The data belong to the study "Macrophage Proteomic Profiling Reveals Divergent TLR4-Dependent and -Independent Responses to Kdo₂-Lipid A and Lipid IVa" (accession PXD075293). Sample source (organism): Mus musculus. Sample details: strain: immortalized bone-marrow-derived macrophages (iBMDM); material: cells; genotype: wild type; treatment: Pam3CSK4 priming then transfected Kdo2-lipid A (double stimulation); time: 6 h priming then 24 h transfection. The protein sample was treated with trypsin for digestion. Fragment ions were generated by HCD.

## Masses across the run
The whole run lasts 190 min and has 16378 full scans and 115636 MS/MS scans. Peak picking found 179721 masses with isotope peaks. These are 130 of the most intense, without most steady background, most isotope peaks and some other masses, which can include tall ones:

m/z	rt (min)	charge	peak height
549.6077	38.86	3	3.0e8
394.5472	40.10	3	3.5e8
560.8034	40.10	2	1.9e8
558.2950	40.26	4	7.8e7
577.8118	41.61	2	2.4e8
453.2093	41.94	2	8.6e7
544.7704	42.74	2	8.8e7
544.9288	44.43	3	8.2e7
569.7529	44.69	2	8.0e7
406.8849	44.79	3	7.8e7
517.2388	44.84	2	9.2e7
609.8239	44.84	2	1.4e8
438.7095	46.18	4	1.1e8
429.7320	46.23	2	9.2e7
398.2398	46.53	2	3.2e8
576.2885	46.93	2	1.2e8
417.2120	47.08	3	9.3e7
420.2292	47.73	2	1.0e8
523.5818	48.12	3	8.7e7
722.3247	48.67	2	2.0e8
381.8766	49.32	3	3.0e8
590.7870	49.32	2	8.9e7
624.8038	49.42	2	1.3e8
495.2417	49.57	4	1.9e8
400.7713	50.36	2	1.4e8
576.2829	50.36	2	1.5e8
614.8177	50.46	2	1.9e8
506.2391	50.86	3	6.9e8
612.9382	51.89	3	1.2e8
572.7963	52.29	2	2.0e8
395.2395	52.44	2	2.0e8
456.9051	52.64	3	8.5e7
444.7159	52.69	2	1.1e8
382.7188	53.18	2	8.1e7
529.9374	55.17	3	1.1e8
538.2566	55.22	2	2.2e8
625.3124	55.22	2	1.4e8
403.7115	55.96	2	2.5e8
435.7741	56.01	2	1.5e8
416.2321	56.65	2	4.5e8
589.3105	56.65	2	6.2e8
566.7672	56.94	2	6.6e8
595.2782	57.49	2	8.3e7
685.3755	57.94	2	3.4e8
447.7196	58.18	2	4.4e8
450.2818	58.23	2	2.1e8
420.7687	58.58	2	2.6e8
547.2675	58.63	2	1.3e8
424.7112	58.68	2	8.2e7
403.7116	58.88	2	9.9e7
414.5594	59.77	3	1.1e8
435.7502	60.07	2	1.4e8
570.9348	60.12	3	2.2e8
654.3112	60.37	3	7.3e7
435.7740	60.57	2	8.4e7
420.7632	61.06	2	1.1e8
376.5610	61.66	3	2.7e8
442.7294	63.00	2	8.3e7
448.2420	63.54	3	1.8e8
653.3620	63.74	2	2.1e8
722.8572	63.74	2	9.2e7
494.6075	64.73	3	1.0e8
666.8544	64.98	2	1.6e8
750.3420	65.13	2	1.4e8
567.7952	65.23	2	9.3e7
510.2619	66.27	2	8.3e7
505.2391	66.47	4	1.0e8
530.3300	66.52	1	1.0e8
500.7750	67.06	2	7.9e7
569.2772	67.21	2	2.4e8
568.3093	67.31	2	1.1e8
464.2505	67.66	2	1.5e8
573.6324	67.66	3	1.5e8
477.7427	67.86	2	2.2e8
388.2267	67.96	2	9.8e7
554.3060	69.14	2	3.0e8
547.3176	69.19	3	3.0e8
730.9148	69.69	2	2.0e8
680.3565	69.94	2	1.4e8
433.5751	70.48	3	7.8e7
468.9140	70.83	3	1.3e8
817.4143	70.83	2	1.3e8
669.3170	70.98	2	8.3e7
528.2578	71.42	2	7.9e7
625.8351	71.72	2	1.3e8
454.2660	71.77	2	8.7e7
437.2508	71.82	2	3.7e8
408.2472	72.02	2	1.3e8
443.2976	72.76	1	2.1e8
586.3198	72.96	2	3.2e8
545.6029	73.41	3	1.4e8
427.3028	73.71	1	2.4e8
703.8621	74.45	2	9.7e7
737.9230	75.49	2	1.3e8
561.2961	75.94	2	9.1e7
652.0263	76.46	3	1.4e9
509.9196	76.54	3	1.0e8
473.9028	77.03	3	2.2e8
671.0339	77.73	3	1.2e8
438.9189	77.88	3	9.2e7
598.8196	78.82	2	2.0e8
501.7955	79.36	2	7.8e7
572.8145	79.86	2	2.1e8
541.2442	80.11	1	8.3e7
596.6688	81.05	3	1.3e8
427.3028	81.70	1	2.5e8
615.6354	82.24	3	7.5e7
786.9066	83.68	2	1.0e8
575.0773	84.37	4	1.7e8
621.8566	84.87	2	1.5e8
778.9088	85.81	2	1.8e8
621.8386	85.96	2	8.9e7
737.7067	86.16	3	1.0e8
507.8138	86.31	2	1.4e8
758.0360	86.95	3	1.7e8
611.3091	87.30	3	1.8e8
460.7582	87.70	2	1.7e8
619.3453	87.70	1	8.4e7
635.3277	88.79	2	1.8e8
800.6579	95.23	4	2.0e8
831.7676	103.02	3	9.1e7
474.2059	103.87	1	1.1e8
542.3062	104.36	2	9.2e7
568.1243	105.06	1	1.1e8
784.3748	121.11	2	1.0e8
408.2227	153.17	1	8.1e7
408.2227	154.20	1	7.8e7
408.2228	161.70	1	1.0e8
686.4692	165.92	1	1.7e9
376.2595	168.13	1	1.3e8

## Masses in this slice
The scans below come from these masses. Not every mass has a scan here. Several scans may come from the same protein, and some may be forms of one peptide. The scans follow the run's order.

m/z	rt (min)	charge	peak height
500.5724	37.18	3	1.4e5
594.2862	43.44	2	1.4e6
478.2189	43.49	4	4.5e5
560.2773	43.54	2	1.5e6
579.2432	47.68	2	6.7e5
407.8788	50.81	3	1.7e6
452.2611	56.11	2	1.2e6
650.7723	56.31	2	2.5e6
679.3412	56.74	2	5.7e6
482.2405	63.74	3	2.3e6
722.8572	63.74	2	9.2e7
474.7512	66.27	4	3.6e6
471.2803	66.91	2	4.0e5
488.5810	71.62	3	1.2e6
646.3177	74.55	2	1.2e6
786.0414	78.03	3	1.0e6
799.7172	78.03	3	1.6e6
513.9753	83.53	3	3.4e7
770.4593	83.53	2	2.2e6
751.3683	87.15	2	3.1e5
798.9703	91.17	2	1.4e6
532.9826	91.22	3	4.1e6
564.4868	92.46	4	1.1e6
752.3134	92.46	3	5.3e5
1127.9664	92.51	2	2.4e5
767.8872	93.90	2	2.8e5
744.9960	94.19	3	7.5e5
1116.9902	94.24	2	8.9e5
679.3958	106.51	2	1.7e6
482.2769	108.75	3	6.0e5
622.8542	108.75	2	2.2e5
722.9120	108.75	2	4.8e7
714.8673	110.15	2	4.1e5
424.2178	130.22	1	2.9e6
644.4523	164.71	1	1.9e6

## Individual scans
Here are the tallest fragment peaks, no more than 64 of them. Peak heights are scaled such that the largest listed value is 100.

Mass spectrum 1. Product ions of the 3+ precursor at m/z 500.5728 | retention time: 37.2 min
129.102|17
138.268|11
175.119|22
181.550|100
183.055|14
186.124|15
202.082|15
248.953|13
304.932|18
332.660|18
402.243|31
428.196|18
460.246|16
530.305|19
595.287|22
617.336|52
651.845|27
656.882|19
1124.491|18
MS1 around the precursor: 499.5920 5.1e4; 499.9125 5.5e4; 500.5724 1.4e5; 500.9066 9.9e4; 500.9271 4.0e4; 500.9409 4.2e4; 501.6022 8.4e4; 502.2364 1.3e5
Peptide call: SNAHAEC[Carbamidomethyl]LSQVQR (90%)
Source protein: Origin recognition complex subunit 4 (Orc4, O88708)
Assignments:
* 175.119 = y(1)+
* 202.082 = b(2)+
* 402.243 = y(3)+
* 530.305 = y(4)+
* 617.336 = y(5)+

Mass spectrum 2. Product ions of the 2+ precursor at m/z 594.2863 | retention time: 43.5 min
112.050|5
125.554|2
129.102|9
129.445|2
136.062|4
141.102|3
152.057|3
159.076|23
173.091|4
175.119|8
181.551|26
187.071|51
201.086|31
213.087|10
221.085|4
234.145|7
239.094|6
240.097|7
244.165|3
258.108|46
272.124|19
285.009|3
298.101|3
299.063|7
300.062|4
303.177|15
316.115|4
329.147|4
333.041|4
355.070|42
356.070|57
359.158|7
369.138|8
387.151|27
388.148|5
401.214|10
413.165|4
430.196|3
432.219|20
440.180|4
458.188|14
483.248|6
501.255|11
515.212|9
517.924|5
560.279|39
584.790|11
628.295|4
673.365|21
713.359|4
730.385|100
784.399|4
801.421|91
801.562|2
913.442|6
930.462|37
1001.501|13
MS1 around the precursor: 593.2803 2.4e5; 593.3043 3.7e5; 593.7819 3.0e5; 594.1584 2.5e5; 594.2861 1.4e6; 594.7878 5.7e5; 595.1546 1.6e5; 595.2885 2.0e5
Peptide call: DAAEAGLQEQR (99%)
Source protein: ATP-dependent RNA helicase DHX58 (Dhx58, Q99J87)
Assignments:
* 159.076 = a(2)+
* 173.091 = int. AE-CO
* 175.119 = y(1)+
* 187.071 = b(2)+
* 201.086 = int. AE
* 240.097 = b(3)-H2O+
* 258.108 = b(3)+
* 272.124 = int. AAE
* 303.177 = y(2)+
* 329.147 = int. AEAG
* 359.158 = a(4)+
* 369.138 = b(4)-H2O+
* 387.151 = b(4)+
* 401.214 = y(7)++
* 430.196 = a(5)+
* 432.219 = y(3)+
* 440.180 = b(5)-H2O+
* 458.188 = b(5)+
* 501.255 = y(9)++
* 515.212 = b(6)+
* 560.279 = y(4)+
* 628.295 = b(7)+
* 673.365 = y(5)+
* 713.359 = y(6)-NH3+
* 730.385 = y(6)+
* 784.399 = y(7)-NH3+
* 801.421 = y(7)+
* 913.442 = y(8)-NH3+
* 930.462 = y(8)+
* 1001.501 = y(9)+

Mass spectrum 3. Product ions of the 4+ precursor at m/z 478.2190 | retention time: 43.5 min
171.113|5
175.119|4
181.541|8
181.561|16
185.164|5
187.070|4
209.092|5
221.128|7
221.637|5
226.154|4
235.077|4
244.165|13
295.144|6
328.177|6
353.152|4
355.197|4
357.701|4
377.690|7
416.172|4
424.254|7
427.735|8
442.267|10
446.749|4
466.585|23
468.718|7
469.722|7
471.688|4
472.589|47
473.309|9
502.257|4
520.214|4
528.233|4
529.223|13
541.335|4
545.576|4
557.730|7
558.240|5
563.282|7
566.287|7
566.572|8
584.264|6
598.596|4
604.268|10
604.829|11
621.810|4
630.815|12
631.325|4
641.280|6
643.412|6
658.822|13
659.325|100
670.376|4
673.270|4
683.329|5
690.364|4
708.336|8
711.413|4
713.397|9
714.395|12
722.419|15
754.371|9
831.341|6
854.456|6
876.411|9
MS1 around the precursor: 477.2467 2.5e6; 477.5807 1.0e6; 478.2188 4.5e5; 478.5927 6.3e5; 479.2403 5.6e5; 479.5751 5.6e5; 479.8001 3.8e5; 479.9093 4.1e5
Peptide call: VLDHAM[Oxidation]IGPEGTDNC[Carbamidomethyl]HK (90%)
Source protein: Beta-catenin-like protein 1 (Ctnnbl1, Q9CWL8)
Assignments:
* 185.164 = a(2)+
* 353.152 = y(9)+++
* 416.172 = y(7)++
* 471.688 = y(8)-H2O++
* 520.214 = y(9)-H2O++
* 528.233 = y(14)+++
* 529.223 = y(9)++
* 557.730 = y(10)++
* 558.240 = y(4)+
* 566.572 = y(15)+++
* 604.268 = y(16)+++
* 673.270 = y(5)+
* 683.329 = b(6)+
* 831.341 = y(7)+
Further peaks fit a co-eluting peptide: QPPKEPSEVPTPK, 3+, precursor 478.59. Ions: y(2)+ 244.165, y(4)+ 442.267, y(5)+ 541.335, y(6)+ 670.376, y(8)+ 854.456

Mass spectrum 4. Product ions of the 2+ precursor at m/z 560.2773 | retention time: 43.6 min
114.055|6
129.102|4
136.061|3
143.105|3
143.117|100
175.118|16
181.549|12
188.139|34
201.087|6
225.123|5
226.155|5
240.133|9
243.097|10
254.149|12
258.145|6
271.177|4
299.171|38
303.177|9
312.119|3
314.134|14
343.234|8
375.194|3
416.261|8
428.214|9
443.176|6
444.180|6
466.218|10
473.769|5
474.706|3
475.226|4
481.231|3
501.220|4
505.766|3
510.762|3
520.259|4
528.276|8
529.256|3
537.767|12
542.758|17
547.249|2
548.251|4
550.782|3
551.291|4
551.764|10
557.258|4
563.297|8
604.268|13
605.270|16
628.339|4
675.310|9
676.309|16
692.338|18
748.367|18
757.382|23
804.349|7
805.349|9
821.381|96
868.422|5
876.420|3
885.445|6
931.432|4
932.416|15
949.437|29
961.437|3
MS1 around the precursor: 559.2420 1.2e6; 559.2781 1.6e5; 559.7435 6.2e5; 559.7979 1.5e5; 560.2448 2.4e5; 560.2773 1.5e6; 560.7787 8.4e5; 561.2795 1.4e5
Peptide call: [Carbamidomethyl]-LQEEM[Oxidation]LQR (85%); none of these (15%)
Source protein: Vimentin (Vim, P20152)
Assignments:
* 143.117 = a(1)+
* 175.118 = y(1)+
* 271.177 = a(2)+
* 299.171 = b(2)+
* 303.177 = y(2)+
* 416.261 = y(3)+
* 428.214 = b(3)+
* 466.218 = y(7)-H2O++
* 475.226 = y(7)++
* 528.276 = prec-CH4SO++
* 551.764 = prec-NH3++
* 557.258 = b(4)+
* 563.297 = y(4)+
* 628.339 = y(5)-CH4SO+
* 675.310 = y(5)-NH3+
* 692.338 = y(5)+
* 757.382 = y(6)-CH4SO+
* 804.349 = y(6)-NH3+
* 821.381 = y(6)+
* 885.445 = y(7)-CH4SO+
* 931.432 = y(7)-H2O+
* 932.416 = y(7)-NH3+
* 949.437 = y(7)+

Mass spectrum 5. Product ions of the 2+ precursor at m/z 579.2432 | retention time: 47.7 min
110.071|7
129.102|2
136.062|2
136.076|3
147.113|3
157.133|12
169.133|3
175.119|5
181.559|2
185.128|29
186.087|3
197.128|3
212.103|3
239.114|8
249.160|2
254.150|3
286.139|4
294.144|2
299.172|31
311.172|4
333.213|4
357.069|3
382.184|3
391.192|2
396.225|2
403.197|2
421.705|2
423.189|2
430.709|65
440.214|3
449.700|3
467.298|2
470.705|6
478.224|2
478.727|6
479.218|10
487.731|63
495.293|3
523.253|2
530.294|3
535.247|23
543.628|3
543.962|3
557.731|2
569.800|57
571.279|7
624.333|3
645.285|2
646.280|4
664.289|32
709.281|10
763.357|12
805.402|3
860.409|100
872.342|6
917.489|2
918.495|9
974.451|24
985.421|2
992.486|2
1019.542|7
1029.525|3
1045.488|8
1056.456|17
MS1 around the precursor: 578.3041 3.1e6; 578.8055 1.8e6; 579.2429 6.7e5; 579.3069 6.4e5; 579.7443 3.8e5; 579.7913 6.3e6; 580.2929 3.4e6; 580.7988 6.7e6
Peptide call: GDLYEEEM[Oxidation]R (45%); none of these (55%)
Source protein: Vimentin (Vim, P20152), if the peptide is right
Assignments:
* 136.076 = immonium Y
* 175.119 = y(1)+
* 286.139 = b(3)+
* 645.285 = y(5)-CH4SO+
* 709.281 = y(5)+
* 872.342 = y(6)+
* 985.421 = y(7)+

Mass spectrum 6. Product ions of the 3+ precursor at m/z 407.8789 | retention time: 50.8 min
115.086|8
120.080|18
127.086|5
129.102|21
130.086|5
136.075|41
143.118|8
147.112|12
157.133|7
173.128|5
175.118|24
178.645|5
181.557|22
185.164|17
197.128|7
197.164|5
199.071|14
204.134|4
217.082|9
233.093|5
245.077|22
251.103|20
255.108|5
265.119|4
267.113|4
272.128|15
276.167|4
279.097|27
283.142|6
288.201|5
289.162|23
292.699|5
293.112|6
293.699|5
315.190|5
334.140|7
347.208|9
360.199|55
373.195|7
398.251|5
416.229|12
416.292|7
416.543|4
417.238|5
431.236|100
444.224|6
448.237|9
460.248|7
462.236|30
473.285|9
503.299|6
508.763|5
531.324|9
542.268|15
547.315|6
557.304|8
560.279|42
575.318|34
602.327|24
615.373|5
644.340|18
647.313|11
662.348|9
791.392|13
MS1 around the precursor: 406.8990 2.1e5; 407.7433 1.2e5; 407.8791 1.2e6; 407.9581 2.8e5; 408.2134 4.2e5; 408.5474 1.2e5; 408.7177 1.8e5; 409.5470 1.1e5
Peptide call: KFADLSEAANR (99%)
Source protein: Vimentin (Vim, P20152)
Assignments:
* 120.080 = immonium F
* 175.118 = y(1)+
* 199.071 = int. SE-H2O
* 217.082 = int. SE
* 272.128 = y(5)-NH3++
* 276.167 = b(2)+
* 289.162 = y(2)+
* 334.140 = int. FAD
* 347.208 = b(3)+
* 360.199 = y(3)+
* 431.236 = y(4)+
* 444.224 = b(4)-H2O+
* 462.236 = b(4)+
* 542.268 = y(5)-H2O+
* 557.304 = b(5)-H2O+
* 560.279 = y(5)+
* 575.318 = b(5)+
* 644.340 = b(6)-H2O+
* 647.313 = y(6)+
* 662.348 = b(6)+
* 791.392 = b(7)+

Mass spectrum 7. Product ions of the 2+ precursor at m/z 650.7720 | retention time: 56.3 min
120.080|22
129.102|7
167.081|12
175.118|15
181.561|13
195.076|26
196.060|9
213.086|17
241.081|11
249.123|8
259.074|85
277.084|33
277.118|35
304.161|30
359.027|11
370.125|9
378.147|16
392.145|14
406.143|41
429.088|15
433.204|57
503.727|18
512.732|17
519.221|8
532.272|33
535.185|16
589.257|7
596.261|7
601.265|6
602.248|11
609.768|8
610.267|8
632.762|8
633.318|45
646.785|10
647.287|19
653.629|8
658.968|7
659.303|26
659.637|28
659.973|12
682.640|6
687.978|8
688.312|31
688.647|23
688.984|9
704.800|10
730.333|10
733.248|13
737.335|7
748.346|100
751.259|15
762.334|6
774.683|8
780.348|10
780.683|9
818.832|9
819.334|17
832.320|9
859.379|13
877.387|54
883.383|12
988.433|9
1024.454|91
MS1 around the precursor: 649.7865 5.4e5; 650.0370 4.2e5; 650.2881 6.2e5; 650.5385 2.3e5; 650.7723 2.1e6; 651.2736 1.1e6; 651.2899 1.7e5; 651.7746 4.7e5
Peptide call: EM[Oxidation]FEDTVEER (99%)
Source protein: Histone-binding protein RBBP7 (Rbbp7, Q60973)
Assignments:
* 120.080 = immonium F
* 175.118 = y(1)+
* 213.086 = b(2)-CH4SO+
* 249.123 = int. FE-CO
* 259.074 = b(2)-H2O+
* 277.084 = b(2)+
* 277.118 = int. FE
* 304.161 = y(2)+
* 392.145 = int. FED
* 406.143 = b(3)-H2O+
* 433.204 = y(3)+
* 503.727 = y(8)-H2O++
* 512.732 = y(8)++
* 532.272 = y(4)+
* 535.185 = b(4)-H2O+
* 633.318 = y(5)+
* 730.333 = y(6)-H2O+
* 748.346 = y(6)+
* 751.259 = b(6)-H2O+
* 859.379 = y(7)-H2O+
* 877.387 = y(7)+
* 1024.454 = y(8)+

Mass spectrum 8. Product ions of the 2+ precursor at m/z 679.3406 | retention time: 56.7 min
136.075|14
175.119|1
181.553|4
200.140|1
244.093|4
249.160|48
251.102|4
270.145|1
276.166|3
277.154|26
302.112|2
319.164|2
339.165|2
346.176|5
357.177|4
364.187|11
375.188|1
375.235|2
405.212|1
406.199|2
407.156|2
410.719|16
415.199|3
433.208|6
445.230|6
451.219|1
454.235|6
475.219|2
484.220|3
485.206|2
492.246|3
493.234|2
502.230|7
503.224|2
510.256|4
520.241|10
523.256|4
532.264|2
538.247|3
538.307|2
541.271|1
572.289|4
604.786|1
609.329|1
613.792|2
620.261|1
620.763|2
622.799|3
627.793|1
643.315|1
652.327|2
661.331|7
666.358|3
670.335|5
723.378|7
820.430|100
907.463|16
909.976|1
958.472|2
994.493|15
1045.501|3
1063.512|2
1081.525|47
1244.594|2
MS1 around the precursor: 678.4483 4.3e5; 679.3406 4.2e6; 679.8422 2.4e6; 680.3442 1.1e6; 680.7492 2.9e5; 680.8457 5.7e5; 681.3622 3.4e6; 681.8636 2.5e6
Peptide call: LYSSSPGGAYVTR (99%)
Source protein: Vimentin (Vim, P20152)
Assignments:
* 136.075 = immonium Y
* 175.119 = y(1)+
* 249.160 = a(2)+
* 251.102 = int. YS
* 276.166 = y(2)+
* 277.154 = b(2)+
* 346.176 = b(3)-H2O+
* 364.187 = b(3)+
* 375.235 = y(3)+
* 410.719 = y(8)++
* 433.208 = b(4)-H2O+
* 445.230 = y(9)-H2O++
* 451.219 = b(4)+
* 454.235 = y(9)++
* 510.256 = a(5)+
* 520.241 = b(5)-H2O+
* 532.264 = y(11)-H2O++
* 538.247 = b(5)+
* 541.271 = y(11)++
* 609.329 = y(5)+
* 613.792 = y(12)-H2O++
* 622.799 = y(12)++
* 666.358 = y(6)+
* 670.335 = prec-H2O++
* 723.378 = y(7)+
* 820.430 = y(8)+
* 907.463 = y(9)+
* 994.493 = y(10)+
* 1063.512 = y(11)-H2O+
* 1081.525 = y(11)+
* 1244.594 = y(12)+

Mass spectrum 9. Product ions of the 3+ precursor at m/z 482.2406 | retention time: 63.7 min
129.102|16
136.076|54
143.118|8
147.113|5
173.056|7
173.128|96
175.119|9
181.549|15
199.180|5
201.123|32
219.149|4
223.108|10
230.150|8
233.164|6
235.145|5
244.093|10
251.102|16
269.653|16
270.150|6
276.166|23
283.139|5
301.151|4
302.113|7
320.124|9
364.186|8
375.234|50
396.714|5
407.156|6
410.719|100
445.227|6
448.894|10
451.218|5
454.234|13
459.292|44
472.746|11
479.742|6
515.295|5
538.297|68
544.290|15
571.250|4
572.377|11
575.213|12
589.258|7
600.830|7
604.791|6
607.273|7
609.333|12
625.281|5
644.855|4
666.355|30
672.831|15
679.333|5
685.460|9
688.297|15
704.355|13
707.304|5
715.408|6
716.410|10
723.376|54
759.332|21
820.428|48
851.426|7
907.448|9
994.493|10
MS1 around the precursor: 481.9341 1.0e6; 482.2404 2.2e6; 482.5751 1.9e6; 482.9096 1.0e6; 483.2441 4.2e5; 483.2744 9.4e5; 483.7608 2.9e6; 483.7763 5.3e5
Compared with scan 8, this peptide measures about 87.03 Da heavier. Shared peaks include scan 8's y(3)+, y(5)+, y(6)+, y(7)+, y(8)+, y(8)++, y(9)++ and y(10)+. Moved by the same mass: scan 8's b(2)+ to 364.186 (b(3)+ here), b(3)+ to 451.218 (b(4)+ here), b(5)+ to 625.281 (b(6)+ here).
Peptide call: SLYSSSPGGAYVTR (99%)
Source protein: Vimentin (Vim, P20152)
Assignments:
* 136.076 = immonium Y
* 173.128 = a(2)+
* 175.119 = y(1)+
* 201.123 = b(2)+
* 223.108 = int. YS-CO
* 251.102 = int. YS
* 269.653 = y(4)++
* 276.166 = y(2)+
* 283.139 = int. PGGA
* 364.186 = b(3)+
* 375.234 = y(3)+
* 410.719 = y(8)++
* 445.227 = y(9)-H2O++
* 451.218 = b(4)+
* 454.234 = y(9)++
* 538.297 = y(4)+
* 607.273 = b(6)-H2O+
* 609.333 = y(5)+
* 625.281 = b(6)+
* 666.355 = y(6)+
* 679.333 = y(13)++
* 723.376 = y(7)+
* 820.428 = y(8)+
* 994.493 = y(10)+

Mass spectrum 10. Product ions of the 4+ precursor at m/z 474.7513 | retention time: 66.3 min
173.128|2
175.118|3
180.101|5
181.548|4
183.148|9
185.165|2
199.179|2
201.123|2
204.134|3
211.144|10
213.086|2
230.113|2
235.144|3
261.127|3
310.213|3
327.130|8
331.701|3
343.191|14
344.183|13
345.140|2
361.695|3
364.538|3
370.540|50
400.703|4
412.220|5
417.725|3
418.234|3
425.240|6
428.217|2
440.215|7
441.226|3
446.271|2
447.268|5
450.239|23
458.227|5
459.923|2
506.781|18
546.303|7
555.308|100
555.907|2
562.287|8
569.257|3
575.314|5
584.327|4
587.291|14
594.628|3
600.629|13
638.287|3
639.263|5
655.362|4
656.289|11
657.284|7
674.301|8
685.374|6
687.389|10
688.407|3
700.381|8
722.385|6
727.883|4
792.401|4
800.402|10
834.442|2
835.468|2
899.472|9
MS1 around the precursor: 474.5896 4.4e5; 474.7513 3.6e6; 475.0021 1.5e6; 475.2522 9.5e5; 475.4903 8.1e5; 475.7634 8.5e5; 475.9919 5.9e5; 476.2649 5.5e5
Peptide call: ETNLESLPLVDTHSK[Carbamidomethyl]R (70%); none of these (30%)
Source protein: Vimentin (Vim, P20152), if the peptide is right
Assignments:
* 173.128 = int. SL-CO
* 175.118 = y(1)+
* 183.148 = int. LP-CO
* 201.123 = int. SL
* 211.144 = int. LP
* 213.086 = b(2)-H2O+
* 310.213 = int. PLV
* 327.130 = b(3)-H2O+
* 343.191 = y(5)++
* 345.140 = b(3)+
* 370.540 = y(9)+++
* 400.703 = y(6)++
* 425.240 = int. PLVD
* 440.215 = b(4)-H2O+
* 447.268 = y(3)+
* 450.239 = y(7)++
* 458.227 = b(4)+
* 506.781 = y(8)++
* 546.303 = y(9)-H2O++
* 555.308 = y(9)++
* 569.257 = b(5)-H2O+
* 584.327 = y(4)+
* 655.362 = y(11)++
* 656.289 = b(6)-H2O+
* 674.301 = b(6)+
* 685.374 = y(5)+
* 800.402 = y(6)+
* 899.472 = y(7)+

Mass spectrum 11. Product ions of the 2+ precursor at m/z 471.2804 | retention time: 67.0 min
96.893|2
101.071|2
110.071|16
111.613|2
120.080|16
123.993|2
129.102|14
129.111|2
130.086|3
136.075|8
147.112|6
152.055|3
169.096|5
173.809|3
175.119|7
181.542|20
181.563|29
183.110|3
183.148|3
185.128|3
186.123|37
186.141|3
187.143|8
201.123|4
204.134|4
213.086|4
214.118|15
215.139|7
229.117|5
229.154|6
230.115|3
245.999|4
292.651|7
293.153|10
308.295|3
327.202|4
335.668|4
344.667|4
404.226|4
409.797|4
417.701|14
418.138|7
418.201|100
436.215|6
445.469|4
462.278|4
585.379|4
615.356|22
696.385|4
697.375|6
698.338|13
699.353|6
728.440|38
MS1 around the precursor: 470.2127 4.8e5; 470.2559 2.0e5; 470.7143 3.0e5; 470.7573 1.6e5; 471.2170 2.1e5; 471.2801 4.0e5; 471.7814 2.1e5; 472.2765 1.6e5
Peptide call: NVLGQLAAR (80%); none of these (20%)
Source protein: ATP-dependent RNA helicase DHX58 (Dhx58, Q99J87), if the peptide is right
Assignments:
* 101.071 = immonium Q
* 175.119 = y(1)+
* 186.123 = a(2)+
* 214.118 = b(2)+
* 327.202 = b(3)+
* 462.278 = prec-H2O++
* 615.356 = y(6)+
* 728.440 = y(7)+

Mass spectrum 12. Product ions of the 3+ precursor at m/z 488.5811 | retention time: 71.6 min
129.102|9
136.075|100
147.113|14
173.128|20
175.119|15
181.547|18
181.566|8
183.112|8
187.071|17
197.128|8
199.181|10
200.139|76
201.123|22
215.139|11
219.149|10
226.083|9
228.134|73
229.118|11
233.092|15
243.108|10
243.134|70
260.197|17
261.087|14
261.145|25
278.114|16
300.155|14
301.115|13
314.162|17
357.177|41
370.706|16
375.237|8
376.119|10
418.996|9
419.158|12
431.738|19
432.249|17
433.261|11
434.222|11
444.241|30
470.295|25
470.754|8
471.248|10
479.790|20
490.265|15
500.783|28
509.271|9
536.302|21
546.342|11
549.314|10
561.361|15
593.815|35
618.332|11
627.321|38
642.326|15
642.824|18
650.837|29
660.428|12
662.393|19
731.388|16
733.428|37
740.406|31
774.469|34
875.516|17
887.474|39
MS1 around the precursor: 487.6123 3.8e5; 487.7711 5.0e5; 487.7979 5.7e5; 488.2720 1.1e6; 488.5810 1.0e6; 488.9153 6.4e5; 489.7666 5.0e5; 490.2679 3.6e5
Peptide call: YNDALFIHDTVR (99%)
Source protein: ATP-dependent RNA helicase DHX58 (Dhx58, Q99J87)
Assignments:
* 136.075 = immonium Y
* 175.119 = y(1)+
* 261.087 = b(2)-NH3+
* 278.114 = b(2)+
* 300.155 = int. DAL
* 301.115 = int. NDA
* 314.162 = y(5)++
* 370.706 = y(6)++
* 375.237 = y(3)+
* 444.241 = y(7)++
* 490.265 = y(4)+
* 500.783 = y(8)++
* 536.302 = y(9)++
* 593.815 = y(10)++
* 627.321 = y(5)+
* 642.326 = y(11)-NH3++
* 642.824 = y(11)-NH3++ iso1
* 650.837 = y(11)++
* 740.406 = y(6)+
* 887.474 = y(7)+

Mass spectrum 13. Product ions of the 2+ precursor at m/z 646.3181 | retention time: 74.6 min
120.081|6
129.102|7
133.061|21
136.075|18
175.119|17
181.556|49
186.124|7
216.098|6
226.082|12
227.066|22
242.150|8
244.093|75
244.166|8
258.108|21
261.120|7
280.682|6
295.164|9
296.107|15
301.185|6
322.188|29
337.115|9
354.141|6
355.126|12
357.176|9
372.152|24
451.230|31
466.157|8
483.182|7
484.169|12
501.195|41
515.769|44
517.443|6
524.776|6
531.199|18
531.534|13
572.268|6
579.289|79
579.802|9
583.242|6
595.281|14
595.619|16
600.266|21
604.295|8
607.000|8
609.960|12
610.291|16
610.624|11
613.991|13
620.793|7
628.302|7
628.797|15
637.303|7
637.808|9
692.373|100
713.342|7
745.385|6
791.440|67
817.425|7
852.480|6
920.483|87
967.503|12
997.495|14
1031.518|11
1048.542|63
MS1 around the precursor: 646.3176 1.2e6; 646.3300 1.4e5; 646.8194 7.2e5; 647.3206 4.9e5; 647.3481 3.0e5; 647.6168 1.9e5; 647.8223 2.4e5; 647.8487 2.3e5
Peptide call: DQQEVIQEFR (99%)
Source protein: ATP-dependent RNA helicase DHX58 (Dhx58, Q99J87)
Assignments:
* 120.081 = immonium F
* 175.119 = y(1)+
* 216.098 = a(2)+
* 226.082 = b(2)-H2O+
* 227.066 = b(2)-NH3+
* 242.150 = int. IQ
* 244.093 = b(2)+
* 258.108 = int. QE
* 322.188 = y(2)+
* 354.141 = b(3)-H2O+
* 355.126 = b(3)-NH3+
* 357.176 = int. QEV
* 372.152 = b(3)+
* 451.230 = y(3)+
* 483.182 = b(4)-H2O+
* 484.169 = b(4)-NH3+
* 501.195 = b(4)+
* 515.769 = y(8)-H2O++
* 524.776 = y(8)++
* 572.268 = a(5)+
* 579.289 = y(4)+
* 579.802 = y(9)-H2O++
* 583.242 = b(5)-NH3+
* 600.266 = b(5)+
* 637.808 = prec-NH3++
* 692.373 = y(5)+
* 713.342 = b(6)+
* 791.440 = y(6)+
* 920.483 = y(7)+
* 1031.518 = y(8)-NH3+
* 1048.542 = y(8)+

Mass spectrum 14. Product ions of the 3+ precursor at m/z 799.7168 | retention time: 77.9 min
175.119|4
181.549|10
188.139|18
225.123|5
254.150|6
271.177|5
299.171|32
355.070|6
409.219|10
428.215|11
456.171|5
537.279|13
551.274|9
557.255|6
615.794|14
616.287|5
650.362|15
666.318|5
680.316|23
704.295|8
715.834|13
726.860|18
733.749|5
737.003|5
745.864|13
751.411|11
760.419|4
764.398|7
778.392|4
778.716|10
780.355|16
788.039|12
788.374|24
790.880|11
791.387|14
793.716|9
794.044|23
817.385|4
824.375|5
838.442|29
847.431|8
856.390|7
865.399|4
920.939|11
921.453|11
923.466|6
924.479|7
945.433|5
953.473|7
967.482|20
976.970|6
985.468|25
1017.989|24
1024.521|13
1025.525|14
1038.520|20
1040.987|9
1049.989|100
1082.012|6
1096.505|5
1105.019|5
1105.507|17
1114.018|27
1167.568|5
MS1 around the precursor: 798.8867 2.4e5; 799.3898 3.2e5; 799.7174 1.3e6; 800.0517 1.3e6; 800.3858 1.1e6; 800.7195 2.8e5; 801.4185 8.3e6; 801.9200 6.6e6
Relative to scan 4, this peptide measures about 1277.59 Da heavier. Shared peaks include scan 4's b(2)+, b(3)+, b(4)+ and y(1)+. Moved by the same mass, divided by the ion's charge: that scan's y(7)++ to 1114.018 (y(18)++ here).
Peptide call: [Carbamidomethyl]-LQEEM[Oxidation]LQREEAESTLQSFR (90%)
Source protein: Vimentin (Vim, P20152)
Assignments:
* 175.119 = y(1)+
* 271.177 = a(2)+
* 299.171 = b(2)+
* 409.219 = y(3)+
* 428.215 = b(3)+
* 537.279 = y(4)+
* 551.274 = b(8)++
* 557.255 = b(4)+
* 615.794 = b(9)++
* 650.362 = y(5)+
* 680.316 = b(10)++
* 704.295 = b(5)+
* 715.834 = b(11)++
* 726.860 = y(12)++
* 751.411 = y(6)+
* 780.355 = b(12)++
* 790.880 = y(13)++
* 791.387 = y(13)++ iso1
* 793.716 = prec-H2O+++
* 794.044 = prec-NH3+++
* 817.385 = b(6)+
* 838.442 = y(7)+
* 847.431 = y(14)++
* 865.399 = b(14)-H2O++
* 920.939 = y(15)++
* 945.433 = b(7)+
* 953.473 = y(16)-CH4SO++
* 967.482 = y(8)+
* 985.468 = y(16)++
* 1017.989 = y(17)-CH4SO++
* 1038.520 = y(9)+
* 1040.987 = y(17)-H2O++
* 1049.989 = y(17)++
* 1105.019 = y(18)-H2O++
* 1105.507 = y(18)-NH3++
* 1114.018 = y(18)++
* 1167.568 = y(10)+

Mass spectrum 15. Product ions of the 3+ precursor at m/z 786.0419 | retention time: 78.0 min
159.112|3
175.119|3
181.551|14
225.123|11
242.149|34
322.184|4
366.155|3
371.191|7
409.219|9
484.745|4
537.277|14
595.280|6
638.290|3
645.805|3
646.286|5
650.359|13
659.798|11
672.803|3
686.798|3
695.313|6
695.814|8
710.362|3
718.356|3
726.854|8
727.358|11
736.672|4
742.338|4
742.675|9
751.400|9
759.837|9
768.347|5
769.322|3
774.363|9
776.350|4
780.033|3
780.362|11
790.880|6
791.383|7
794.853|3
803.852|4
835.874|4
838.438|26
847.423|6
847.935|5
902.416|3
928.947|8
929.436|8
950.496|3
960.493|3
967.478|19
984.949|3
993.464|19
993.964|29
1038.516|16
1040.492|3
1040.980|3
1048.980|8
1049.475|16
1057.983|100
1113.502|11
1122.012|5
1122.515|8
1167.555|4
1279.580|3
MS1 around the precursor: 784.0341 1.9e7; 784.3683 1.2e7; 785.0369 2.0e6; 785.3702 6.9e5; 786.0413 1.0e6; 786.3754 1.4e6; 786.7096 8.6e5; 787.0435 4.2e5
Against scan 14, this peptide measures about 41.02 Da lighter. Shared peaks include that scan's y(6)+, y(7)+, y(8)+, y(9)+, y(10)+, y(12)++, y(13)++ and y(14)++. Shifted by that mass, divided by the ion's charge: that scan's b(6)+ to 776.350, b(9)++ to 595.280, b(10)++ to 659.798, b(11)++ to 695.313, b(12)++ to 759.837.
Peptide call: LQEEM[Dioxidation]LQREEAESTLQSFR (90%)
Source protein: Vimentin (Vim, P20152)
Assignments:
* 175.119 = y(1)+
* 225.123 = b(2)-NH3+
* 242.149 = b(2)+
* 322.184 = y(2)+
* 371.191 = b(3)+
* 409.219 = y(3)+
* 537.277 = y(4)+
* 595.280 = b(9)++
* 650.359 = y(5)+
* 659.798 = b(10)++
* 686.798 = b(11)-NH3++
* 695.313 = b(11)++
* 695.814 = b(11)++ iso1
* 726.854 = y(12)++
* 727.358 = y(12)++ iso1
* 751.400 = y(6)+
* 759.837 = b(12)++
* 776.350 = b(6)+
* 780.033 = prec-H2O+++
* 780.362 = prec-NH3+++
* 790.880 = y(13)++
* 791.383 = y(13)++ iso1
* 838.438 = y(7)+
* 847.423 = y(14)++
* 928.947 = y(15)++
* 967.478 = y(8)+
* 984.949 = y(16)-NH3++
* 993.464 = y(16)++
* 993.964 = y(16)++ iso1
* 1038.516 = y(9)+
* 1048.980 = y(17)-H2O++
* 1049.475 = y(17)-NH3++
* 1057.983 = y(17)++
* 1113.502 = y(18)-NH3++
* 1122.012 = y(18)++
* 1122.515 = y(18)++ iso1
* 1167.555 = y(10)+
* 1279.580 = y(11)-NH3+

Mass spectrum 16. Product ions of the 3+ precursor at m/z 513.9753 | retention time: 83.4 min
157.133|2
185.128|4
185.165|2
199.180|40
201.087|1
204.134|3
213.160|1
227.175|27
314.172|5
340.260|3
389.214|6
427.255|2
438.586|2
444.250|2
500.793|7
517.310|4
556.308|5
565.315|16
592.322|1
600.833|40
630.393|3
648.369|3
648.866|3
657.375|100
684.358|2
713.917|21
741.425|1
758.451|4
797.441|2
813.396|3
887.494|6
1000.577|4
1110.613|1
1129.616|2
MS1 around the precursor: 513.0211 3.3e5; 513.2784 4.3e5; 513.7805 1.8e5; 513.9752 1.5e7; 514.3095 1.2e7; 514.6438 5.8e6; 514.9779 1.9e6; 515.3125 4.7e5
Peptide call: ILLAELEQLKGQGK (99%)
Source protein: Vimentin (Vim, P20152)
Assignments:
* 157.133 = int. LA-CO
* 185.128 = int. LA
* 199.180 = a(2)+
* 201.087 = int. AE
* 204.134 = y(2)+
* 227.175 = b(2)+
* 314.172 = int. LAE
* 340.260 = b(3)+
* 389.214 = y(4)+
* 427.255 = int. LLAE
* 438.586 = y(12)+++
* 444.250 = y(8)++
* 500.793 = y(9)++
* 517.310 = y(5)+
* 556.308 = y(10)-H2O++
* 565.315 = y(10)++
* 592.322 = y(11)-NH3++
* 600.833 = y(11)++
* 630.393 = y(6)+
* 648.369 = y(12)-H2O++
* 648.866 = y(12)-NH3++
* 657.375 = y(12)++
* 713.917 = y(13)++
* 741.425 = y(7)-NH3+
* 758.451 = y(7)+
* 887.494 = y(8)+
* 1000.577 = y(9)+
* 1129.616 = y(10)+

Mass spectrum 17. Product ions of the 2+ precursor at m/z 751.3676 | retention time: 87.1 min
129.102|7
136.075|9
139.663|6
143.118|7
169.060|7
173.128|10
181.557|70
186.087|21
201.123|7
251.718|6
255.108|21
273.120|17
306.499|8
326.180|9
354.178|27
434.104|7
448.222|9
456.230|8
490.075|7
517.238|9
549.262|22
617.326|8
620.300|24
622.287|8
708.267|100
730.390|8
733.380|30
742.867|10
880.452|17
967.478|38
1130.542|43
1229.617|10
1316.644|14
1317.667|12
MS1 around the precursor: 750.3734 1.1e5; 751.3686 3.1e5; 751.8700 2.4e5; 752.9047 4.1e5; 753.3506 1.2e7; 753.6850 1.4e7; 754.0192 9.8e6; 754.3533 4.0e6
Peptide call: GQSVYSFLATEGSR (99%)
Source protein: ATP-dependent RNA helicase DHX58 (Dhx58, Q99J87)
Assignments:
* 136.075 = immonium Y
* 169.060 = b(2)-NH3+
* 186.087 = b(2)+
* 255.108 = b(3)-H2O+
* 273.120 = b(3)+
* 354.178 = b(4)-H2O+
* 448.222 = y(4)+
* 517.238 = b(5)-H2O+
* 549.262 = y(5)+
* 620.300 = y(6)+
* 622.287 = b(6)+
* 733.380 = y(7)+
* 880.452 = y(8)+
* 967.478 = y(9)+
* 1130.542 = y(10)+
* 1229.617 = y(11)+
* 1316.644 = y(12)+

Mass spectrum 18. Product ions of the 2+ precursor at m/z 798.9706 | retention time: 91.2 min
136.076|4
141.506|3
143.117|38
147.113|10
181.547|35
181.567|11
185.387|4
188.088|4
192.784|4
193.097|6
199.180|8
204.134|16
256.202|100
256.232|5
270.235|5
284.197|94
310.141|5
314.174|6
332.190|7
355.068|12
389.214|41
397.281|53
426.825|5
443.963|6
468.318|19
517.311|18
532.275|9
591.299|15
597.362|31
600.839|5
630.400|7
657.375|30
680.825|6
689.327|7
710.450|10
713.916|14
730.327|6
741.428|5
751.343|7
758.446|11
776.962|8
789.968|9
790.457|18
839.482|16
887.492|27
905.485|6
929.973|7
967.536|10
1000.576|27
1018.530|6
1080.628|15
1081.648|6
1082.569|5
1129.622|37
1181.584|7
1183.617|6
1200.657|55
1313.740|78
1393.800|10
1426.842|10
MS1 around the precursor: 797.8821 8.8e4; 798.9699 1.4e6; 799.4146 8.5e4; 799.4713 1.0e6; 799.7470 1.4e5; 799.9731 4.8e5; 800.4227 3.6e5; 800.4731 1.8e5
Against scan 16, this peptide measures about 57.02 Da heavier. Shared peaks include scan 16's y(6)+, y(7)+, y(8)+, y(9)+, y(10)+, y(11)++, y(12)++ and y(13)++. Shifted by that mass: scan 16's b(2)+ to 284.197, b(3)+ to 397.281.
Peptide call: [Carbamidomethyl]-ILLAELEQLKGQGK (85%); none of these (15%)
Source protein: Vimentin (Vim, P20152)
Assignments:
* 143.117 = a(1)+
* 147.113 = y(1)+
* 204.134 = y(2)+
* 256.202 = a(2)+
* 284.197 = b(2)+
* 332.190 = y(3)+
* 389.214 = y(4)+
* 397.281 = b(3)+
* 468.318 = b(4)+
* 517.311 = y(5)+
* 597.362 = b(5)+
* 600.839 = y(11)++
* 630.400 = y(6)+
* 657.375 = y(12)++
* 710.450 = b(6)+
* 713.916 = y(13)++
* 741.428 = y(7)-NH3+
* 758.446 = y(7)+
* 789.968 = prec-H2O++
* 790.457 = prec-NH3++
* 839.482 = b(7)+
* 887.492 = y(8)+
* 967.536 = b(8)+
* 1000.576 = y(9)+
* 1080.628 = b(9)+
* 1129.622 = y(10)+
* 1183.617 = y(11)-NH3+
* 1200.657 = y(11)+
* 1313.740 = y(12)+
* 1393.800 = b(12)+
* 1426.842 = y(13)+

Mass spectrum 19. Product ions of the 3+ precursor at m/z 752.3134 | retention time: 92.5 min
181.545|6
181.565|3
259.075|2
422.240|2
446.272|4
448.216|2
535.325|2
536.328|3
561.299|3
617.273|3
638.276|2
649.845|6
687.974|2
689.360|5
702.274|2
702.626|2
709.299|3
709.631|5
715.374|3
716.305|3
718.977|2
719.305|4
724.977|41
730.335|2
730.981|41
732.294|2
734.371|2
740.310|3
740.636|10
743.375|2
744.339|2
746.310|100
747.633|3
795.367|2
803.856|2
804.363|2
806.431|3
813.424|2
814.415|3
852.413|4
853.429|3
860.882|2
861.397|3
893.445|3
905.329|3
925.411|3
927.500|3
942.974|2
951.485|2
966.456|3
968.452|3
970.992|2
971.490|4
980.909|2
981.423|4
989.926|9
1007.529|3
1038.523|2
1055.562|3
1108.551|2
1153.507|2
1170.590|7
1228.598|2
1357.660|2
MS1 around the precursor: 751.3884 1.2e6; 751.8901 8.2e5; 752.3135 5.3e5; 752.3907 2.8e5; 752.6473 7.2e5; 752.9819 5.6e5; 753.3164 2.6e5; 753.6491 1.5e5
Peptide call: EM[Oxidation]EENFALEAANYQDTIGR plus a calcium ion in place of two protons (+37.947 Da), site not determined (90%)
Source protein: Vimentin (Vim, P20152)
Assignments:
* 259.075 = b(2)-H2O+
* 446.272 = y(4)+
* 561.299 = y(5)+
* 617.273 = y(16)+++
* 638.276 = y(11)++
* 689.360 = y(6)+
* 709.299 = y(18)+++
* 709.631 = y(18)+++ iso1
* 730.335 = y(13)++
* 730.981 = prec-CH4SO+++
* 746.310 = prec-H2O+++
* 803.856 = y(14)++
* 804.363 = y(14)++ iso1
* 852.413 = y(7)+
* 860.882 = y(15)++
* 925.411 = y(16)++
* 966.456 = y(8)+
* 980.909 = y(17)-H2O++
* 981.423 = y(17)-NH3++
* 989.926 = y(17)++
* 1108.551 = y(10)+

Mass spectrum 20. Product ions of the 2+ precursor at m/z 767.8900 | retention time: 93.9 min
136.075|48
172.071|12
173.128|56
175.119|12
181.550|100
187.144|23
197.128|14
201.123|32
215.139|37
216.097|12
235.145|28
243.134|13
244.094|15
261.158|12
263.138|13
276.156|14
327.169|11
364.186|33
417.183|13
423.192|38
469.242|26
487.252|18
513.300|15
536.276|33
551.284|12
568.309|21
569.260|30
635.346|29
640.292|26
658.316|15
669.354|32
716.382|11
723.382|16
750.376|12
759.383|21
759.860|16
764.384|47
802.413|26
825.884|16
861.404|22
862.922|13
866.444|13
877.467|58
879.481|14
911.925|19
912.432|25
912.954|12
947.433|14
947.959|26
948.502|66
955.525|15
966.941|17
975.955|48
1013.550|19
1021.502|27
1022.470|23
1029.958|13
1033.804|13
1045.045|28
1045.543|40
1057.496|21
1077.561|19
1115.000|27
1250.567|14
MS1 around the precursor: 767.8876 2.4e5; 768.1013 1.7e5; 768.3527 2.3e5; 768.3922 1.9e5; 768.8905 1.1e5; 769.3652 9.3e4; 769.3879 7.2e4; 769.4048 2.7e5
Peptide call: ELTNEALEVLM[Oxidation]EK (95%)
Source protein: ATP-dependent RNA helicase DHX58 (Dhx58, Q99J87)
Assignments:
* 215.139 = a(2)+
* 243.134 = b(2)+
* 276.156 = y(2)+
* 423.192 = y(3)+
* 536.276 = y(4)+
* 569.260 = b(5)-H2O+
* 635.346 = y(5)+
* 640.292 = b(6)-H2O+
* 658.316 = b(6)+
* 759.383 = prec-NH3++
* 764.384 = y(6)+
* 877.467 = y(7)+
* 948.502 = y(8)+
* 1013.550 = y(9)-CH4SO+
* 1077.561 = y(9)+

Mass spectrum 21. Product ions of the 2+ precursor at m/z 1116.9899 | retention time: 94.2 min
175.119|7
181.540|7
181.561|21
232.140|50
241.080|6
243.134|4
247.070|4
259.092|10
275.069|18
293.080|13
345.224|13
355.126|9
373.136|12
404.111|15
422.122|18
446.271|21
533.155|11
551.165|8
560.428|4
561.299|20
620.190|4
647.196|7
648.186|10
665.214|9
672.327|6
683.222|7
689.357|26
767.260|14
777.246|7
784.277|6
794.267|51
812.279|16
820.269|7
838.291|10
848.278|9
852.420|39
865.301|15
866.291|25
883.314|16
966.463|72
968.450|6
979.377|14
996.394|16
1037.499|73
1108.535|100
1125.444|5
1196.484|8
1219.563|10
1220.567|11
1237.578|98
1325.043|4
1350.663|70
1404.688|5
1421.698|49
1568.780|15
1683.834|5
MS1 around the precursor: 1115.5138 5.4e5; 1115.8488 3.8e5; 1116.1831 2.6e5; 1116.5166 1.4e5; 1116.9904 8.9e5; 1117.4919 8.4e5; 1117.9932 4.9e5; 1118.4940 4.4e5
Relative to scan 19, the neutral mass is about 21.95 Da lighter. The peaks in common include scan 19's y(4)+, y(5)+, y(6)+, y(7)+, y(8)+ and y(10)+.
Peptide call: EM[Dioxidation]EENFALEAANYQDTIGR (90%)
Source protein: Vimentin (Vim, P20152)
Assignments:
* 175.119 = y(1)+
* 232.140 = y(2)+
* 241.080 = int. EE-H2O
* 243.134 = int. LE
* 259.092 = int. EE
* 275.069 = b(2)-H2O+
* 293.080 = b(2)+
* 345.224 = y(3)+
* 355.126 = int. EEN-H2O
* 373.136 = int. EEN
* 404.111 = b(3)-H2O+
* 422.122 = b(3)+
* 446.271 = y(4)+
* 533.155 = b(4)-H2O+
* 551.165 = b(4)+
* 561.299 = y(5)+
* 647.196 = b(5)-H2O+
* 648.186 = b(5)-NH3+
* 665.214 = b(5)+
* 672.327 = y(6)-NH3+
* 689.357 = y(6)+
* 784.277 = a(6)+
* 794.267 = b(6)-H2O+
* 812.279 = b(6)+
* 852.420 = y(7)+
* 865.301 = b(7)-H2O+
* 866.291 = b(7)-NH3+
* 883.314 = b(7)+
* 966.463 = y(8)+
* 979.377 = b(8)-NH3+
* 996.394 = b(8)+
* 1037.499 = y(9)+
* 1108.535 = y(10)+
* 1125.444 = b(9)+
* 1196.484 = b(10)+
* 1219.563 = y(11)-H2O+
* 1220.567 = y(11)-H2O+ iso1
* 1237.578 = y(11)+
* 1350.663 = y(12)+
* 1421.698 = y(13)+
* 1568.780 = y(14)+

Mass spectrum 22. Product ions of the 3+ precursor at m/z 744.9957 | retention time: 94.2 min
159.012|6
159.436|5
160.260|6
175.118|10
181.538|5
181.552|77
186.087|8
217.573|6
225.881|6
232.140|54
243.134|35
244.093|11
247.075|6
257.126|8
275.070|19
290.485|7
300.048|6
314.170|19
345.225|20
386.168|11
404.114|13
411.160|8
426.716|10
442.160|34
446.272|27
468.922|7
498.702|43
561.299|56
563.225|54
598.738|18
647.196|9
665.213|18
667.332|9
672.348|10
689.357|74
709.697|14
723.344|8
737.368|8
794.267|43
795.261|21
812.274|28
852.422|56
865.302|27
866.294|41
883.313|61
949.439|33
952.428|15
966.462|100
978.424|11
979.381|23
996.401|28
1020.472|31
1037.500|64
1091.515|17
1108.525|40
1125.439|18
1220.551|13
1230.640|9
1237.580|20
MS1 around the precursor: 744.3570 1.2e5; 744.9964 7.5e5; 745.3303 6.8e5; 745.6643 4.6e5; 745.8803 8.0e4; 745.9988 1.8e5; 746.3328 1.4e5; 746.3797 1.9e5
The same neutral mass as scan 21, at another charge and at about the same time. The peaks in common include scan 21's y(3)+, y(4)+, y(5)+, y(6)+, y(7)+, y(8)+, y(9)+ and y(11)+.
Peptide call: EM[Dioxidation]EENFALEAANYQDTIGR (90%)
Source protein: Vimentin (Vim, P20152)
Assignments:
* 175.118 = y(1)+
* 186.087 = int. AN
* 232.140 = y(2)+
* 243.134 = int. LE
* 244.093 = int. EN
* 257.126 = int. AAN
* 275.070 = b(2)-H2O+
* 314.170 = int. ALE
* 345.225 = y(3)+
* 386.168 = int. EAAN
* 404.114 = b(3)-H2O+
* 426.716 = y(7)++
* 446.272 = y(4)+
* 561.299 = y(5)+
* 647.196 = b(5)-H2O+
* 665.213 = b(5)+
* 689.357 = y(6)+
* 794.267 = b(6)-H2O+
* 812.274 = b(6)+
* 852.422 = y(7)+
* 865.302 = b(7)-H2O+
* 866.294 = b(7)-NH3+
* 883.313 = b(7)+
* 949.439 = y(8)-NH3+
* 966.462 = y(8)+
* 996.401 = b(8)+
* 1020.472 = y(9)-NH3+
* 1037.500 = y(9)+
* 1091.515 = y(10)-NH3+
* 1125.439 = b(9)+
* 1220.551 = y(11)-NH3+
* 1237.580 = y(11)+

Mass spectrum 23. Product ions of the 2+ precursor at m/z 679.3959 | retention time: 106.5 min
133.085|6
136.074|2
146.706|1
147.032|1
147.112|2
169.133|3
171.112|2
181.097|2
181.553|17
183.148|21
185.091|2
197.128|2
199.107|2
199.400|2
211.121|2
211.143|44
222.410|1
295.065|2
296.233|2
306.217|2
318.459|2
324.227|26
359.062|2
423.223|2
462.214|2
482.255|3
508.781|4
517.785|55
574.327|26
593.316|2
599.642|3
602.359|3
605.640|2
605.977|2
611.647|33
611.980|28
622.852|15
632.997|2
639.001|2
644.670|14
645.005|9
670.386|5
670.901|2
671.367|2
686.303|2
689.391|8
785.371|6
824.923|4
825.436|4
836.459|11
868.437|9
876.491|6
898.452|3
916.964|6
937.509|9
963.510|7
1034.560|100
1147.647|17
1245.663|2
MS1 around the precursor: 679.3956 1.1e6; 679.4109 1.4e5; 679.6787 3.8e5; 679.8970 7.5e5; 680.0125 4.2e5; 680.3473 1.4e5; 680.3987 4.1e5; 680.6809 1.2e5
Peptide call: LPLPTFSSLNLR (99%)
Source protein: Vimentin (Vim, P20152)
Assignments:
* 171.112 = int. PT-CO
* 181.097 = int. PT-H2O
* 183.148 = a(2)+
* 199.107 = int. PT
* 211.143 = b(2)+
* 296.233 = a(3)+
* 306.217 = b(3)-H2O+
* 324.227 = b(3)+
* 508.781 = y(9)-H2O++
* 517.785 = y(9)++
* 574.327 = y(10)++
* 602.359 = y(5)+
* 622.852 = y(11)++
* 670.386 = prec-H2O++
* 689.391 = y(6)+
* 836.459 = y(7)+
* 937.509 = y(8)+
* 1034.560 = y(9)+
* 1147.647 = y(10)+

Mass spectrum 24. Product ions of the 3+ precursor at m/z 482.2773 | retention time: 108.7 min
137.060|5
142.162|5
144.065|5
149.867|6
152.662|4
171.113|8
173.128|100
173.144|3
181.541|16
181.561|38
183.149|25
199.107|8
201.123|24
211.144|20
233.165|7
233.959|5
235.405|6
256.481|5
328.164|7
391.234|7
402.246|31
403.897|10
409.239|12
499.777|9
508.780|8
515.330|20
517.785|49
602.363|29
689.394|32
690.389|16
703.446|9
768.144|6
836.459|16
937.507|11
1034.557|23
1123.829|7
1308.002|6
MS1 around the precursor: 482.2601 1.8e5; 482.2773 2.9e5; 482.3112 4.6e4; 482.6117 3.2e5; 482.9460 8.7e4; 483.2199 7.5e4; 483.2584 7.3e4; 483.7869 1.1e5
Relative to scan 23, this peptide measures about 87.03 Da heavier. Shared peaks include scan 23's y(5)+, y(6)+, y(7)+, y(8)+, y(9)+ and y(9)++.
Peptide call: SLPLPTFSSLNLR (99%)
Source protein: Vimentin (Vim, P20152)
Assignments:
* 171.113 = int. PT-CO
* 173.128 = a(2)+
* 183.149 = int. LP-CO
* 199.107 = int. PT
* 201.123 = b(2)+
* 211.144 = int. LP
* 402.246 = y(3)+
* 508.780 = y(9)-H2O++
* 515.330 = y(4)+
* 517.785 = y(9)++
* 602.363 = y(5)+
* 689.394 = y(6)+
* 836.459 = y(7)+
* 937.507 = y(8)+
* 1034.557 = y(9)+

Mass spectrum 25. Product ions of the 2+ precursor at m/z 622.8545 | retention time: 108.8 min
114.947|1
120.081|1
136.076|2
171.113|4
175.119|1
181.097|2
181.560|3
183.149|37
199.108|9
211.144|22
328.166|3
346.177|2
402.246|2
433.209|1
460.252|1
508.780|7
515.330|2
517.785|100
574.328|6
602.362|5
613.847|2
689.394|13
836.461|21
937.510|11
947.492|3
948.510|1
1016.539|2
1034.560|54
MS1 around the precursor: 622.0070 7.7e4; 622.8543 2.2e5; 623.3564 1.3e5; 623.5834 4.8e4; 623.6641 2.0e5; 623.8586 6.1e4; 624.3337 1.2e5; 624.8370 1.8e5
Against scan 23, the neutral mass is about 113.08 Da lighter. Shared peaks include scan 23's y(5)+, y(6)+, y(7)+, y(8)+, y(9)+, y(9)++ and y(10)++. Shifted by that mass: scan 23's b(3)+ to 211.144 (b(2)+ here).
Peptide call: PLPTFSSLNLR (99%)
Source protein: Vimentin (Vim, P20152)
Assignments:
* 120.081 = immonium F
* 171.113 = int. PT-CO
* 175.119 = y(1)+
* 181.097 = int. PT-H2O
* 183.149 = a(2)+
* 199.108 = int. PT
* 211.144 = b(2)+
* 328.166 = int. PTF-H2O
* 346.177 = int. PTF
* 402.246 = y(3)+
* 433.209 = int. PTFS
* 460.252 = y(8)-H2O++
* 508.780 = y(9)-H2O++
* 515.330 = y(4)+
* 517.785 = y(9)++
* 574.328 = y(10)++
* 602.362 = y(5)+
* 613.847 = prec-H2O++
* 689.394 = y(6)+
* 836.461 = y(7)+
* 937.510 = y(8)+
* 1034.560 = y(9)+

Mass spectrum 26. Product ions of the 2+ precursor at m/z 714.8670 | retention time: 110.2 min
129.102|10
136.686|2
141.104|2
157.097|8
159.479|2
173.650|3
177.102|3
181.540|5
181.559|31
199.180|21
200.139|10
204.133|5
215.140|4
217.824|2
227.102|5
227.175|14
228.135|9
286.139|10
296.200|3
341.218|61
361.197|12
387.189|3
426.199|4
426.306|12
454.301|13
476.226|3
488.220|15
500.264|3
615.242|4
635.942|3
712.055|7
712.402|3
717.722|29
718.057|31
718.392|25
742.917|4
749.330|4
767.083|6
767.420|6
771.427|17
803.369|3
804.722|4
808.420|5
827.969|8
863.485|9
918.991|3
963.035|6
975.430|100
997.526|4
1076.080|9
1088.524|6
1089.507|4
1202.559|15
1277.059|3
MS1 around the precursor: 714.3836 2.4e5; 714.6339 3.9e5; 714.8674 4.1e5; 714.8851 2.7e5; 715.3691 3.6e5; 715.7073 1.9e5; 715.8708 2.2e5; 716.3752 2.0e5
Peptide call: ILNLPESWDWR (99%)
Source protein: Dipeptidyl peptidase 1 (Ctsc, P97821)
Assignments:
* 199.180 = a(2)+
* 200.139 = int. LN-CO
* 227.102 = int. PE
* 227.175 = b(2)+
* 228.135 = int. LN
* 341.218 = b(3)+
* 361.197 = y(2)+
* 426.306 = a(4)+
* 454.301 = b(4)+
* 476.226 = y(3)+
* 488.220 = y(7)++
* 615.242 = int. PESWD
* 749.330 = y(5)+
* 767.420 = b(7)+
* 975.430 = y(7)+
* 1088.524 = y(8)+
* 1202.559 = y(9)+

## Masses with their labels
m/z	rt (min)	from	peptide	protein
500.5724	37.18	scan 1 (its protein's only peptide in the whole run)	SNAHAEC[Carbamidomethyl]LSQVQR	Orc4 (rests on one peptide)
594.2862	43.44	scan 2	DAAEAGLQEQR	Dhx58
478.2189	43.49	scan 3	VLDHAM[Oxidation]IGPEGTDNC[Carbamidomethyl]HK	Ctnnbl1
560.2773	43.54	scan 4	[Carbamidomethyl]-LQEEM[Oxidation]LQR	Vim
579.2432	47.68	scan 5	GDLYEEEM[Oxidation]R (only a guess)	Vim, if the peptide is right
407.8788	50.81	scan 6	KFADLSEAANR	Vim
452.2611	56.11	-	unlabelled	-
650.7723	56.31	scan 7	EM[Oxidation]FEDTVEER	Rbbp7
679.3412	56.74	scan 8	LYSSSPGGAYVTR	Vim
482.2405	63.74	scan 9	SLYSSSPGGAYVTR	Vim
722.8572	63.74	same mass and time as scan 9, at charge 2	SLYSSSPGGAYVTR	Vim
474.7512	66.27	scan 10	ETNLESLPLVDTHSK[Carbamidomethyl]R (uncertain)	Vim, if the peptide is right
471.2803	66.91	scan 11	NVLGQLAAR (uncertain)	Dhx58, if the peptide is right
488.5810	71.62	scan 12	YNDALFIHDTVR	Dhx58
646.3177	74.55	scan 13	DQQEVIQEFR	Dhx58
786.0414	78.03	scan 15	LQEEM[Dioxidation]LQREEAESTLQSFR	Vim
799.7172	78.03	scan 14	[Carbamidomethyl]-LQEEM[Oxidation]LQREEAESTLQSFR	Vim
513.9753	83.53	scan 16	ILLAELEQLKGQGK	Vim
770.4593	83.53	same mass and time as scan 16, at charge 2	ILLAELEQLKGQGK	Vim
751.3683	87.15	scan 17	GQSVYSFLATEGSR	Dhx58
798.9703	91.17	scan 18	[Carbamidomethyl]-ILLAELEQLKGQGK	Vim
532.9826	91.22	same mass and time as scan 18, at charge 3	[Carbamidomethyl]-ILLAELEQLKGQGK	Vim
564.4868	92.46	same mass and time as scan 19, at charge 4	EM[Oxidation]EENFALEAANYQDTIGR, carrying a calcium ion in place of two protons (+37.947 Da) at an undetermined site	Vim
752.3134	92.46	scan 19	EM[Oxidation]EENFALEAANYQDTIGR plus a calcium ion in place of two protons (+37.947 Da), site not determined	Vim
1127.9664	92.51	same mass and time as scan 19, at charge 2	EM[Oxidation]EENFALEAANYQDTIGR with a calcium ion in place of two protons (+37.947 Da); the site is not settled	Vim
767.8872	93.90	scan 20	ELTNEALEVLM[Oxidation]EK	Dhx58
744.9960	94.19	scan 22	EM[Dioxidation]EENFALEAANYQDTIGR	Vim
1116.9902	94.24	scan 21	EM[Dioxidation]EENFALEAANYQDTIGR	Vim
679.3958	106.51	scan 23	LPLPTFSSLNLR	Vim
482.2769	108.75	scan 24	SLPLPTFSSLNLR	Vim
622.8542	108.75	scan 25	PLPTFSSLNLR	Vim
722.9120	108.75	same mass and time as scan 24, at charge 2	SLPLPTFSSLNLR	Vim
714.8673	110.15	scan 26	ILNLPESWDWR	Ctsc
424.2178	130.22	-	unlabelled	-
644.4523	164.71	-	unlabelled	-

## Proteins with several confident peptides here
- Scans 2, 12, 13, 17 and 20: 5 peptides of ATP-dependent RNA helicase DHX58 (Dhx58, Q99J87). These scans cover residues 268-278, 287-298, 419-428, 475-488 and 493-505 of its 678 residues. Scan 11 may belong here too.
- Scans 4, 6, 8, 9, 14, 15, 16, 18, 19, 21, 22, 23, 24 and 25: 10 peptides of Vimentin (Vim, P20152). These scans cover residues 51-64, 130-143, 189-207, 294-304, 346-364 and 412-424 of its 466 residues. Scans 5 and 10 may belong here too.